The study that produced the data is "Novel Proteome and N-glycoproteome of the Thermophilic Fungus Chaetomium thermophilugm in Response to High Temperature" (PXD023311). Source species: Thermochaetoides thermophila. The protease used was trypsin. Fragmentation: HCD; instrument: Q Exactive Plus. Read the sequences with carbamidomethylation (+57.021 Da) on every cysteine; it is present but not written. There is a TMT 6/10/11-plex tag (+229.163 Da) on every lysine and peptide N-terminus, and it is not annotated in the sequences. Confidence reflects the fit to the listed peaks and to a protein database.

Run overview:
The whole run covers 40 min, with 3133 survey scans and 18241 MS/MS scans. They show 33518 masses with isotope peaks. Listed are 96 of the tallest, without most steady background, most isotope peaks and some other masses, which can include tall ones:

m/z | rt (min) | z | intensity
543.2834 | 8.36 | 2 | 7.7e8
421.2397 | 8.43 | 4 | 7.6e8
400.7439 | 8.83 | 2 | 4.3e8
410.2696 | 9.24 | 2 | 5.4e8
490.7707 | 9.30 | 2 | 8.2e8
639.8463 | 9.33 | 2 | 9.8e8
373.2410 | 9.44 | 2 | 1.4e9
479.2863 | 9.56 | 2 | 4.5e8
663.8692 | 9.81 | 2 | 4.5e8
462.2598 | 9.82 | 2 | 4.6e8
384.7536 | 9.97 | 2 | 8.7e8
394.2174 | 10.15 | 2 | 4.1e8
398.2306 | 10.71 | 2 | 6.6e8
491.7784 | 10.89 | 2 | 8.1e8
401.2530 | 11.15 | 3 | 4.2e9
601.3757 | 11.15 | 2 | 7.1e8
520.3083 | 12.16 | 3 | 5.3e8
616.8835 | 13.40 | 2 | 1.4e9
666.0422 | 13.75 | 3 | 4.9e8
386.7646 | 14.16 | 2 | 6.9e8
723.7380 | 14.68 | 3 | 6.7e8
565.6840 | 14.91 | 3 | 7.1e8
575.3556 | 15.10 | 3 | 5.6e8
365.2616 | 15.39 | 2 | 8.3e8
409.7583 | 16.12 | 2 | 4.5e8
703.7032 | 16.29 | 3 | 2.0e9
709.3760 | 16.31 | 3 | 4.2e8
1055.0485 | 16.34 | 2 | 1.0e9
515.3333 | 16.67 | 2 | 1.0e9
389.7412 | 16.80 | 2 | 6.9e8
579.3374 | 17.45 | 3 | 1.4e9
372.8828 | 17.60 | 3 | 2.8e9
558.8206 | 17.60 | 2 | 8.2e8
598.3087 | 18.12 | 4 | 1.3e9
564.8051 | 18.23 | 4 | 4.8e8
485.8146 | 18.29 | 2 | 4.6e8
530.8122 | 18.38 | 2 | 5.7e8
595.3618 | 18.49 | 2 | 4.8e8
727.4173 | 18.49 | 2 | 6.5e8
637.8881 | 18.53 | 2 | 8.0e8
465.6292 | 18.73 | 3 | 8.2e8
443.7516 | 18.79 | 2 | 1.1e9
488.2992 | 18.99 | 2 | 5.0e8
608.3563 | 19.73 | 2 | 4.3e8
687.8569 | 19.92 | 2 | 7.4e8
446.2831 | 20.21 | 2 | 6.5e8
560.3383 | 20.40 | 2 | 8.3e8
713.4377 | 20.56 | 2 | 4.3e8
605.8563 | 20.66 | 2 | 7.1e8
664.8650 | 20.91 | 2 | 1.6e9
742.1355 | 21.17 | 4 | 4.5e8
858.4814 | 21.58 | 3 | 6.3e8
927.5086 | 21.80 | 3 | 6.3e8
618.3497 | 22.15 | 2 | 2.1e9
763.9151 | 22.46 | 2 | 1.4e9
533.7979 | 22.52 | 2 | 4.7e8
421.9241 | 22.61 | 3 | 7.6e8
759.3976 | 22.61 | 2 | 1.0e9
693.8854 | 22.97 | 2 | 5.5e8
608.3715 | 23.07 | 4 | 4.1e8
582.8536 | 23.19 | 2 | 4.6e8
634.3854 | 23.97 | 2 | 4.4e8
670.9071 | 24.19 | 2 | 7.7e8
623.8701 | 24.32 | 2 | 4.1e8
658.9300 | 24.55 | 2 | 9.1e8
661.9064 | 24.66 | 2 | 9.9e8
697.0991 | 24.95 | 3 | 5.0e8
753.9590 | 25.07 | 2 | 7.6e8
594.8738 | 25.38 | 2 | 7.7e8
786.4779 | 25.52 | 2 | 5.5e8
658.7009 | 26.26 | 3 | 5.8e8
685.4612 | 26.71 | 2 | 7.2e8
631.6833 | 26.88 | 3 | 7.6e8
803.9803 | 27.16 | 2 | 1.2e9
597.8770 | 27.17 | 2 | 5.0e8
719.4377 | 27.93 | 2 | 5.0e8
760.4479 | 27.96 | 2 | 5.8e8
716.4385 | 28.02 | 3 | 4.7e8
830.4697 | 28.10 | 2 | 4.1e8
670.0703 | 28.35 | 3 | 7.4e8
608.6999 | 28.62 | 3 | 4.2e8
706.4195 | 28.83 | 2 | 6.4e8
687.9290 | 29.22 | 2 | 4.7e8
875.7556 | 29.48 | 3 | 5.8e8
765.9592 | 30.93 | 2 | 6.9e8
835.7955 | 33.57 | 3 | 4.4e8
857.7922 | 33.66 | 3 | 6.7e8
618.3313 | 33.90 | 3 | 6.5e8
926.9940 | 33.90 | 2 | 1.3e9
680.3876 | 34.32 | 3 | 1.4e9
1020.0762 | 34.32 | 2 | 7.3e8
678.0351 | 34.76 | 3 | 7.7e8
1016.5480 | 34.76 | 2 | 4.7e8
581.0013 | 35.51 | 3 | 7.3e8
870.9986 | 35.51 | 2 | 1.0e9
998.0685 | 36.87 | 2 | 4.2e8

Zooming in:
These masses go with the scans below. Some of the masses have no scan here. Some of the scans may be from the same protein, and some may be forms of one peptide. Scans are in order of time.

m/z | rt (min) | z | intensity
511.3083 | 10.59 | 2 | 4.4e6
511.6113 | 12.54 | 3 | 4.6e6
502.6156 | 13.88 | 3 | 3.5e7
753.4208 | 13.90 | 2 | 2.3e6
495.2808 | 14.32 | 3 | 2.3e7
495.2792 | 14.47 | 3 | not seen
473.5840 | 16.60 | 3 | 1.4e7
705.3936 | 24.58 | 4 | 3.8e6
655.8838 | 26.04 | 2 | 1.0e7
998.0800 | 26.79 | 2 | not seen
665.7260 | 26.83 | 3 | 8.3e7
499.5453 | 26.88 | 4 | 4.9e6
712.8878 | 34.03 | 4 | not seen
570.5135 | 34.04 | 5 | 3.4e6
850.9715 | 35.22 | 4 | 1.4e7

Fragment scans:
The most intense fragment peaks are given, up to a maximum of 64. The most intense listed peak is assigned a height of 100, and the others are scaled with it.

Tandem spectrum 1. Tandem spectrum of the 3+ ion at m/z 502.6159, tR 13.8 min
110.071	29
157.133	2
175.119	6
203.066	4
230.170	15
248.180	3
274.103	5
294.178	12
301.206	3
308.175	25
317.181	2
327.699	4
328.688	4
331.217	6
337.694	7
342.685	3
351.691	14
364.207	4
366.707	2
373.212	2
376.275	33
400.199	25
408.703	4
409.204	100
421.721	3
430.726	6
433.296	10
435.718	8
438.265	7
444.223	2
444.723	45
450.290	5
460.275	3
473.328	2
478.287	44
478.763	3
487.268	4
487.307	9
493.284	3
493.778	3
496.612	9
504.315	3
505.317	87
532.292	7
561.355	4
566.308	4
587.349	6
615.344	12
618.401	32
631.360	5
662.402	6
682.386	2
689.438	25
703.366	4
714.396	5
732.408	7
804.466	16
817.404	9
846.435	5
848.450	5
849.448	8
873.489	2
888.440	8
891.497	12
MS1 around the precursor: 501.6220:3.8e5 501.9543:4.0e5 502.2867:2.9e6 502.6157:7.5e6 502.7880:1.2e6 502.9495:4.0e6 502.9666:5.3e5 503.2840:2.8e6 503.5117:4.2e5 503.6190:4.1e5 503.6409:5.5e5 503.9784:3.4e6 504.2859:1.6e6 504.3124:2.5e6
First choice: TFHSDAIEK
Est. probability: 99%
Fragment matches: 110.071: immonium H, 203.066: SD internal, 230.170: tag ion, 274.103: SDA internal, 308.175: b3++, 331.217: b1, 342.685: b4-H2O++, 351.691: b4++, 376.275: y1, 400.199: b5-H2O++, 409.204: b5++, 435.718: b6-H2O++, 444.723: b6++, 450.290: a2, 460.275: b2-H2O, 478.287: b2, 487.307: y2-H2O, 496.612: precursor-H2O+++, 505.317: y2, 587.349: a3, 615.344: b3, 618.401: y3, 689.438: y4, 804.466: y5, 817.404: b5, 873.489: y6-H2O, 888.440: b6, 891.497: y6

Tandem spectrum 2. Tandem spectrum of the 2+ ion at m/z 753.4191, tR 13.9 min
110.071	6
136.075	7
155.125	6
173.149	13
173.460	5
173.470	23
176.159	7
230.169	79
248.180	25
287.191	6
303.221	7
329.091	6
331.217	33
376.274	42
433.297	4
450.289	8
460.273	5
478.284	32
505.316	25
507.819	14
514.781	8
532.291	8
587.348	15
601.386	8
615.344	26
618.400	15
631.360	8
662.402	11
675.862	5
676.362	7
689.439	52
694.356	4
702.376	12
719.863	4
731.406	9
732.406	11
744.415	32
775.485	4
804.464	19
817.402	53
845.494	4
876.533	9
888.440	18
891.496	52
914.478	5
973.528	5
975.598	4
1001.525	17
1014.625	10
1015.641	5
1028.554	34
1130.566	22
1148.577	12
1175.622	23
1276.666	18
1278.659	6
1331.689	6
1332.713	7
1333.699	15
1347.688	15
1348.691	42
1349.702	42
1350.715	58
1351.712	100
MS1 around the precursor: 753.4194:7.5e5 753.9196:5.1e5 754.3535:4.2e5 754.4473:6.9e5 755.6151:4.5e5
The same neutral mass as scan 1, at another charge and at about the same time. Shared peaks include scan 1's b5, b6, y1, y2, y3, y4, y5 and y6.
First choice: TFHSDAIEK
Est. probability: 99%
Fragment matches: 110.071: immonium H, 230.169: tag ion, 303.221: a1, 331.217: b1, 376.274: y1, 450.289: a2, 460.273: b2-H2O, 478.284: b2, 505.316: y2, 514.781: y7++, 587.348: a3, 615.344: b3, 618.400: y3, 689.439: y4, 702.376: b4, 744.415: precursor-H2O++, 804.464: y5, 817.402: b5, 888.440: b6, 891.496: y6, 973.528: a7, 1001.525: b7, 1028.554: y7, 1130.566: b8, 1175.622: y8
Probable second peptide in the scan: SNTVTITQGK, 2+, precursor 753.95. Ions: 433.297: y2, 532.291: b3, 631.360: b4, 662.402: y4, 732.406: b5, 775.485: y5, 845.494: b6, 876.533: y6, 975.598: y7

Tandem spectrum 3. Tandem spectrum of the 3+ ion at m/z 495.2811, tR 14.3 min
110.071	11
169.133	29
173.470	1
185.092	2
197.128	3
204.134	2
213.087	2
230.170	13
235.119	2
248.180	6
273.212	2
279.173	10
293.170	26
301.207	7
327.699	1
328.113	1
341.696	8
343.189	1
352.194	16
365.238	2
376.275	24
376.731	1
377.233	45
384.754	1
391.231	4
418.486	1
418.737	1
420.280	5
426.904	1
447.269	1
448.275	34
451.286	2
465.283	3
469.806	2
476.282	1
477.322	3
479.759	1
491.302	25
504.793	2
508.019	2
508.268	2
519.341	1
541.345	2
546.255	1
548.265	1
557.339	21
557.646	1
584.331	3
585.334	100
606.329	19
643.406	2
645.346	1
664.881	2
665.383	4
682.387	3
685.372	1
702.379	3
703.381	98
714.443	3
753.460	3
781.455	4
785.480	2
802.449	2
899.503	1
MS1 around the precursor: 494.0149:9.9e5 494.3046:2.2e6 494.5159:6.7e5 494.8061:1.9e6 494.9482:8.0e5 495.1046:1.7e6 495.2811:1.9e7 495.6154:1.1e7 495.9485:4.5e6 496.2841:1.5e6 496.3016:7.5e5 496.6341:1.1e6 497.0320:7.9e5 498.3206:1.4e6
First choice: AFHPVPDDK
Est. probability: 99%
Fragment matches: 110.071: immonium H, 169.133: PV-CO internal, 185.092: PD-CO internal, 197.128: PV internal, 213.087: PD internal, 230.170: tag ion, 235.119: HP internal, 273.212: a1, 293.170: b3++, 301.207: b1, 328.113: PDD internal, 341.696: b4++, 343.189: y4-H2O++, 352.194: y4++, 376.275: y1, 391.231: b5++, 420.280: a2, 448.275: b2, 491.302: y2, 557.339: a3, 585.334: b3, 606.329: y3, 682.387: b4, 685.372: y4-H2O, 703.381: y4, 753.460: a5, 781.455: b5, 802.449: y5, 899.503: y6

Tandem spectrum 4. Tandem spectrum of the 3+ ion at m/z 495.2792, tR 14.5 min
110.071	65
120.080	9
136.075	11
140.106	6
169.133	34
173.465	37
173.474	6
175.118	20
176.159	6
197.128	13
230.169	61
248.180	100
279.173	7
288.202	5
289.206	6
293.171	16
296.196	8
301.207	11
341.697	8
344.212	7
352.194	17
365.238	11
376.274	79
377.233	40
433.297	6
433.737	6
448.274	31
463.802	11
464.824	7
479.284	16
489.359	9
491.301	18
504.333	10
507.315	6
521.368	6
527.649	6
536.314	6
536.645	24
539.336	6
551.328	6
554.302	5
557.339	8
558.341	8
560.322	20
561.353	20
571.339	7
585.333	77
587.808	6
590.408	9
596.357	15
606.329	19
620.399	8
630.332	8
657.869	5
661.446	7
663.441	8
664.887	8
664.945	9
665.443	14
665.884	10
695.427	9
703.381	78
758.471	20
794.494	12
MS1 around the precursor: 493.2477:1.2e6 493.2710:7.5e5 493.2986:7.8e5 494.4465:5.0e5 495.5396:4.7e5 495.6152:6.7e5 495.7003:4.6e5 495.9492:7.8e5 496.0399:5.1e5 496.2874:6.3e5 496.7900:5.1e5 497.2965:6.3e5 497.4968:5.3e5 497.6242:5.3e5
The same precursor as scan 3 and at about the same time. The peaks in common include scan 3's b3, b3++, b4++, y1, y2, y3, y4 and y4++.
First choice: AFHPVPDDK
Est. probability: 99%
Fragment matches: 110.071: immonium H, 120.080: immonium F, 230.169: tag ion, 293.171: b3++, 301.207: b1, 341.697: b4++, 352.194: y4++, 376.274: y1, 448.274: b2, 491.301: y2, 557.339: a3, 585.333: b3, 606.329: y3, 703.381: y4

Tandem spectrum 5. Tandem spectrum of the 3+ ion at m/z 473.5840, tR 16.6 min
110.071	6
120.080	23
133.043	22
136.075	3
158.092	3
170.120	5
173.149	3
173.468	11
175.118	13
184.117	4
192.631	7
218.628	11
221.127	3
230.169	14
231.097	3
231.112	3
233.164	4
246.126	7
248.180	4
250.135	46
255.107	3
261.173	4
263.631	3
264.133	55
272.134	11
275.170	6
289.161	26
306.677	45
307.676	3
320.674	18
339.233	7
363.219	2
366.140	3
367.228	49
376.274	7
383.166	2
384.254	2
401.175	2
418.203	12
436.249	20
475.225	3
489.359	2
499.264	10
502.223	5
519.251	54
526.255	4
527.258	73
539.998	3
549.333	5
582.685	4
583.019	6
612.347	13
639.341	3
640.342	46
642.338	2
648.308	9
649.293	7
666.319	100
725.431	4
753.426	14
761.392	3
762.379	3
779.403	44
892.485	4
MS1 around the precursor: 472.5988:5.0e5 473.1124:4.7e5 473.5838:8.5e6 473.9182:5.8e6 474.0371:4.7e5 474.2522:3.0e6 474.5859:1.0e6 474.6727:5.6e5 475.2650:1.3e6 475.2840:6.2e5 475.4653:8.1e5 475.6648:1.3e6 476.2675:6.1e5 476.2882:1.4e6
First choice: HCLLFTENR
Est. probability: 99%
Fragment matches: 110.071: immonium H, 120.080: immonium F, 133.043: immonium C(cam), 158.092: y1-NH3, 175.118: y1, 184.117: b1++, 230.169: tag ion, 231.097: TE internal, 264.133: b2++, 272.134: y2-NH3, 289.161: y2, 320.674: b3++, 339.233: a1, 367.228: b1, 401.175: y3-NH3, 418.203: y3, 499.264: a2, 502.223: y4-NH3, 519.251: y4, 527.258: b2, 612.347: a3, 640.342: b3, 648.308: y5-H2O, 649.293: y5-NH3, 666.319: y5, 725.431: a4, 753.426: b4, 761.392: y6-H2O, 762.379: y6-NH3, 779.403: y6, 892.485: y7

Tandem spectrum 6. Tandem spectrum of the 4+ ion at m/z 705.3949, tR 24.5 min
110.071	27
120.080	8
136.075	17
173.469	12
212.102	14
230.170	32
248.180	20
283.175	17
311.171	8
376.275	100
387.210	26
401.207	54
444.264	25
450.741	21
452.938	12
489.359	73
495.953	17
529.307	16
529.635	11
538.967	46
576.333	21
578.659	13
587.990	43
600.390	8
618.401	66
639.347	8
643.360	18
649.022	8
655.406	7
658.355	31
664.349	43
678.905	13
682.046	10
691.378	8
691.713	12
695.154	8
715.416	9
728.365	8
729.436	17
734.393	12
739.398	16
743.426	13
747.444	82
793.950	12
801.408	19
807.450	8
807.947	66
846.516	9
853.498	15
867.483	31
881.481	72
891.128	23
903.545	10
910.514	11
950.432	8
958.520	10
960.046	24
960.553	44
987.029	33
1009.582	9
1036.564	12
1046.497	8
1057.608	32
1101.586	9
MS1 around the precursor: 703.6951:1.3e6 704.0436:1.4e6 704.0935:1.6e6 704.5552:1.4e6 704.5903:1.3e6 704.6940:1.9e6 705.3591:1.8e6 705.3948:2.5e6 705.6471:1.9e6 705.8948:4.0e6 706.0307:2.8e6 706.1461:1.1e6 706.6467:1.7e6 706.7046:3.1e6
First choice: VDYGHVVKEEFPGGVEELK
Est. probability: 99%
Fragment matches: 110.071: immonium H, 120.080: immonium F, 136.075: immonium Y, 212.102: PGG internal, 230.170: tag ion, 311.171: PGGV internal, 376.275: y1, 401.207: b5++, 444.264: b2, 450.741: b6++, 452.938: b8+++, 489.359: y2, 495.953: b9+++, 529.307: y8++, 538.967: b10+++, 587.990: b11+++, 600.390: y3-H2O, 618.401: y3, 639.347: b13+++, 658.355: b14+++, 664.349: b4, 678.905: b8++, 691.378: b15+++, 691.713: b15+++ iso1, 715.416: VKEE internal, 729.436: y4-H2O, 734.393: b16+++, 743.426: b9++, 747.444: y4, 801.408: b5, 807.947: b10++, 846.516: y5, 881.481: b11++, 910.514: y12++, 958.520: b13++, 960.046: y13++, 960.553: y7, 987.029: b14++, 1009.582: y14++, 1036.564: b15++, 1057.608: y8

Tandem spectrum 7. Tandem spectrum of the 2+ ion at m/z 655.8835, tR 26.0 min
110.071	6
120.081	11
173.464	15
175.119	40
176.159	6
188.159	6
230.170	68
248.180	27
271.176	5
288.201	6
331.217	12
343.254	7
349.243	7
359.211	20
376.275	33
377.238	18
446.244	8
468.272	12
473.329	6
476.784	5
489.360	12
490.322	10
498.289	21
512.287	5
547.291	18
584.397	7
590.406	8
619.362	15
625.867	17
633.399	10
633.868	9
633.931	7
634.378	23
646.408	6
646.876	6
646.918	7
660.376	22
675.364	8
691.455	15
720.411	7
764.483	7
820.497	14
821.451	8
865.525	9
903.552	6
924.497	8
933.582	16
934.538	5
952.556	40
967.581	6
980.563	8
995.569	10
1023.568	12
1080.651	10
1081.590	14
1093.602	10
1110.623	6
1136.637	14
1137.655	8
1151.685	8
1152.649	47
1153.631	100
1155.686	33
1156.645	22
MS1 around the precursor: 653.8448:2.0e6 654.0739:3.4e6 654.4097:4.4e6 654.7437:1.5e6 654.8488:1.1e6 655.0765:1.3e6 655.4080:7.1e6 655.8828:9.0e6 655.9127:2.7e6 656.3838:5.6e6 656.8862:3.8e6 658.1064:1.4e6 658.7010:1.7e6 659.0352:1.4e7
First choice: FLTVPVDIR plus a sodium ion in place of a proton (+21.982 Da), site not determined
Est. probability: 90%
Fragment matches: 120.081: immonium F, 175.119: y1, 230.170: tag ion, 271.176: y2-NH3, 288.201: y2, 349.243: a1, 377.238: b1, 490.322: b2, 646.876: precursor-H2O++, 720.411: y6, 821.451: y7, 934.538: y8, 995.569: a7, 1023.568: b7, 1136.637: b8

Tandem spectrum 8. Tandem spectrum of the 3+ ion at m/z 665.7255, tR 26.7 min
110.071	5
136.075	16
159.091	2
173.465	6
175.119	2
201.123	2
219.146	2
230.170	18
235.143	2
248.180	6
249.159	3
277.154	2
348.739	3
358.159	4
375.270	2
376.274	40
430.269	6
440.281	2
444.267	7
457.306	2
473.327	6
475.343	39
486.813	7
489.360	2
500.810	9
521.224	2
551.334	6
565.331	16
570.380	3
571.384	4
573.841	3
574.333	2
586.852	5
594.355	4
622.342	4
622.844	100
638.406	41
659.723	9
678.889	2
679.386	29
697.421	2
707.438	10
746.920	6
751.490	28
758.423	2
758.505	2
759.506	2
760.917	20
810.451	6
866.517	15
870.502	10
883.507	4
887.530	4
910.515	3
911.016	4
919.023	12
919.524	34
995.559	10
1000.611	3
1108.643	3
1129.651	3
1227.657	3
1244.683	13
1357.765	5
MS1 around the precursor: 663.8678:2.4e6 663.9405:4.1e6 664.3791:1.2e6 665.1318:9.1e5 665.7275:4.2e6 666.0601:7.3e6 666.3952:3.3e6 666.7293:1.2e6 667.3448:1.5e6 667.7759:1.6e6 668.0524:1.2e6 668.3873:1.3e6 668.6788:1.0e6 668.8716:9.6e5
First choice: ARPGIYLEDLYVK
Est. probability: 99%
Fragment matches: 136.075: immonium Y, 230.170: tag ion, 249.159: IY-CO internal, 277.154: IY internal, 358.159: LED internal, 376.274: y1, 440.281: b2-NH3, 444.267: b6++, 457.306: b2, 475.343: y2, 500.810: b7++, 521.224: YLED internal, 565.331: b8++, 594.355: b4-NH3, 622.844: b9++, 638.406: y3, 659.723: precursor-H2O+++, 679.386: b10++, 707.438: b5-NH3, 751.490: y4, 760.917: b11++, 810.451: b12++, 866.517: y5, 870.502: b6-NH3, 887.530: b6, 995.559: y6, 1000.611: b7, 1108.643: y7, 1129.651: b8, 1227.657: b9-NH3, 1244.683: b9, 1357.765: b10

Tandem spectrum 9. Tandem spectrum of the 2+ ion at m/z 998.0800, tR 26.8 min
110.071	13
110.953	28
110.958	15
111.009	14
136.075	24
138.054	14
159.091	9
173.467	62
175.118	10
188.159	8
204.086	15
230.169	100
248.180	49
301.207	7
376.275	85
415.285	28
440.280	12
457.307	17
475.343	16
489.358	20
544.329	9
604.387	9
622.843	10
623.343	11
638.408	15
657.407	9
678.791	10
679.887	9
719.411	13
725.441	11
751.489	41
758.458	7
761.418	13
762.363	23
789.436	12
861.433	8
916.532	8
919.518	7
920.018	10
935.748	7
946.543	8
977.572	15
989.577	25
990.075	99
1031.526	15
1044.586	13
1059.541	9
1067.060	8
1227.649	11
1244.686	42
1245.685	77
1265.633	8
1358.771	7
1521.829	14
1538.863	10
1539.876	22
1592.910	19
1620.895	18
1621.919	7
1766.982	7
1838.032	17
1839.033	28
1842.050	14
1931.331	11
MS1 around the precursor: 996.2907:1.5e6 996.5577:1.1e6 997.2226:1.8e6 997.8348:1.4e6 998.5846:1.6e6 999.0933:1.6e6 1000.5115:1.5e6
Same neutral mass as scan 8, at another charge and at about the same time. The peaks in common include scan 8's b2, b9, b9++, y1, y2, y3 and y4.
First choice: ARPGIYLEDLYVK
Est. probability: 90%
Fragment matches: 136.075: immonium Y, 230.169: tag ion, 301.207: b1, 376.275: y1, 440.280: b2-NH3, 457.307: b2, 475.343: y2, 622.843: b9++, 623.343: b9++ iso1, 638.408: y3, 751.489: y4, 761.418: y11-NH3++, 989.577: precursor-NH3++, 1227.649: b9-NH3, 1244.686: b9, 1521.829: y11-NH3, 1538.863: y11

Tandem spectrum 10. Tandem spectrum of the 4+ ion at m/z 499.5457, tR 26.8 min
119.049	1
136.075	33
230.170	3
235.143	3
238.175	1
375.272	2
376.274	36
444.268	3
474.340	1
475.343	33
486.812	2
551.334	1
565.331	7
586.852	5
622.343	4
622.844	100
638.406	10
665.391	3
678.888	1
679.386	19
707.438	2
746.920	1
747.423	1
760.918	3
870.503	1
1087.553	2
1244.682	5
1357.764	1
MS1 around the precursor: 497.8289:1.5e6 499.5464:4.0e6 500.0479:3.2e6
The same neutral mass as scan 8, in a different charge state and at about the same time. The peaks in common include scan 8's b9, b9++, b10, b10++, b11++, y1, y2 and y3.
First choice: ARPGIYLEDLYVK
Est. probability: 99%
Fragment matches: 136.075: immonium Y, 230.170: tag ion, 238.175: y2++, 376.274: y1, 444.268: b6++, 475.343: y2, 565.331: b8++, 622.844: b9++, 638.406: y3, 679.386: b10++, 707.438: b5-NH3, 760.918: b11++, 870.503: b6-NH3, 1244.682: b9, 1357.764: b10

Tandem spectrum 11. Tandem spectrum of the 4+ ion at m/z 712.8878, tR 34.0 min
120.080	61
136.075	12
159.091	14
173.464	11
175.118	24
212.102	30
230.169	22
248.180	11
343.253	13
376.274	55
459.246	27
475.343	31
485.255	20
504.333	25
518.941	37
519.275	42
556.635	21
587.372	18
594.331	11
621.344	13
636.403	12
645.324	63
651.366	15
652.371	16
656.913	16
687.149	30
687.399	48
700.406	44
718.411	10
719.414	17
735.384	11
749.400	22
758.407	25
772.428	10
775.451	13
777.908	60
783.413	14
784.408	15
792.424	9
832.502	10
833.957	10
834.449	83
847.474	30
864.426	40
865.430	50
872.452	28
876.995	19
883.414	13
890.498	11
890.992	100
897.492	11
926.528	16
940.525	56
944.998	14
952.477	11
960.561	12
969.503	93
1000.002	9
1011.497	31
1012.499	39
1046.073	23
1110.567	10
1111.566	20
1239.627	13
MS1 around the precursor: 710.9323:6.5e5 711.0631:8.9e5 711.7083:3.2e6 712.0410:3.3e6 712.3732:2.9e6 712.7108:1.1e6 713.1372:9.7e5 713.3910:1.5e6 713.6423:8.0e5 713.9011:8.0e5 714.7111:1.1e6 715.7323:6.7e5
First choice: IIEDFIAHDRDIIVPNIWFHR
Est. probability: 99%
Fragment matches: 120.080: immonium F, 159.091: immonium W, 175.118: y1, 212.102: PN internal, 230.169: tag ion, 343.253: b1, 459.246: y3, 485.255: y7++, 518.941: b11+++, 519.275: b11+++ iso1, 556.635: b12+++, 594.331: b13+++, 645.324: y4, 700.406: b4, 758.407: y5, 777.908: b11++, 834.449: b12++, 847.474: b5, 872.452: y6, 890.992: b13++, 940.525: b14++, 944.998: y15++, 952.477: y7-NH3, 960.561: b6, 969.503: y7, 1046.073: b16++
Probable second peptide in the scan: IDYNEFVQLMM(+15.99)QK, 3+, precursor 711.71. Ions: 376.274: y1, 504.333: y2, 621.344: b3, 651.366: y3, 735.384: b4, 864.426: b5, 1011.497: b6, 1110.567: b7

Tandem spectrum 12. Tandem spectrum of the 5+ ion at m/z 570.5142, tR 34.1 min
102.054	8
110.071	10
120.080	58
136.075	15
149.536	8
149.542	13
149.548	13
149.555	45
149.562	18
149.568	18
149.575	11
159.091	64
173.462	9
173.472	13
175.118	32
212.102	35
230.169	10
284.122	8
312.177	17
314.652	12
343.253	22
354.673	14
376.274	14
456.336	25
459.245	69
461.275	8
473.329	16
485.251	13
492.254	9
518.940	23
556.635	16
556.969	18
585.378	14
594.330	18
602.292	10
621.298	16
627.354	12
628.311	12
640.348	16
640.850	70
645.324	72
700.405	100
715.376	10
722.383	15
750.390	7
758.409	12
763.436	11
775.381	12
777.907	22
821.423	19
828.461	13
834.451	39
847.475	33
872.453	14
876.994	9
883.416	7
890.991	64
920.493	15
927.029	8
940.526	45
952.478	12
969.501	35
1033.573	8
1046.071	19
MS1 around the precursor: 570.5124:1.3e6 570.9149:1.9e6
Same neutral mass as scan 11, at another charge and at about the same time. Recurring here: scan 11's b16++, y1, y3, y4, y5, y6, y7 and y7++.
First choice: IIEDFIAHDRDIIVPNIWFHR
Est. probability: 99%
Fragment matches: 102.054: immonium E, 110.071: immonium H, 120.080: immonium F, 159.091: immonium W, 175.118: y1, 212.102: PN internal, 230.169: tag ion, 312.177: y2, 314.652: y4-NH3++, 343.253: b1, 456.336: b2, 459.245: y3, 485.251: y7++, 518.940: b11+++, 556.635: b12+++, 556.969: b12+++ iso1, 585.378: b3, 594.330: b13+++, 627.354: b14+++, 645.324: y4, 700.405: b4, 758.409: y5, 777.907: b11++, 834.451: b12++, 847.475: b5, 872.453: y6, 890.991: b13++, 940.526: b14++, 952.478: y7-NH3, 969.501: y7, 1046.071: b16++

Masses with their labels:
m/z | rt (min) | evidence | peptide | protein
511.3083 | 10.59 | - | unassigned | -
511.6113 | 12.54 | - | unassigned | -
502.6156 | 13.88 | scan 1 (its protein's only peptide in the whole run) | TFHSDAIEK | DUF1237 domain-containing protein (G0S635) (rests on one peptide)
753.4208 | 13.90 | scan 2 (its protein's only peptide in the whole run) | TFHSDAIEK | DUF1237 domain-containing protein (G0S635) (rests on one peptide)
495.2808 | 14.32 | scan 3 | AFHPVPDDK | Phospholipase (G0S8L2)
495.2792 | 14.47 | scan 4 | AFHPVPDDK | Phospholipase (G0S8L2)
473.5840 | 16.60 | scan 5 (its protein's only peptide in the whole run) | HCLLFTENR | Uncharacterized protein (G0SBP7) (rests on one peptide)
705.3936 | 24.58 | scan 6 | VDYGHVVKEEFPGGVEELK | Phospholipase (G0S8L2)
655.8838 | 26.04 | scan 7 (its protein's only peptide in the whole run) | FLTVPVDIR with a sodium ion in place of a proton (+21.982 Da) (unlocalised) | Dolichyl-diphosphooligosaccharide--protein glycosyltransferase subunit STT3 (G0S0D7) (rests on one peptide)
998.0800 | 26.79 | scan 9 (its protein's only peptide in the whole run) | ARPGIYLEDLYVK | N-acetyltransferase-like protein (G0SG30) (rests on one peptide)
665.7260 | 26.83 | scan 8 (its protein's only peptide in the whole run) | ARPGIYLEDLYVK | N-acetyltransferase-like protein (G0SG30) (rests on one peptide)
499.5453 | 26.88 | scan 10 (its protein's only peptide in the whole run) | ARPGIYLEDLYVK | N-acetyltransferase-like protein (G0SG30) (rests on one peptide)
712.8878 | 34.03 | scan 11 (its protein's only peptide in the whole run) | IIEDFIAHDRDIIVPNIWFHR | Uncharacterized protein (G0SEF4) (rests on one peptide)
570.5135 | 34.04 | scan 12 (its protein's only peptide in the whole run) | IIEDFIAHDRDIIVPNIWFHR | Uncharacterized protein (G0SEF4) (rests on one peptide)
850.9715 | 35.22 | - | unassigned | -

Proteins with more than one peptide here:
- Scans 3, 4 and 6: 2 peptides of Phospholipase (CTHT_0038480, G0S8L2, Chaetomium thermophilum). These scans cover residues 762-770 and 804-822 of its 862 residues.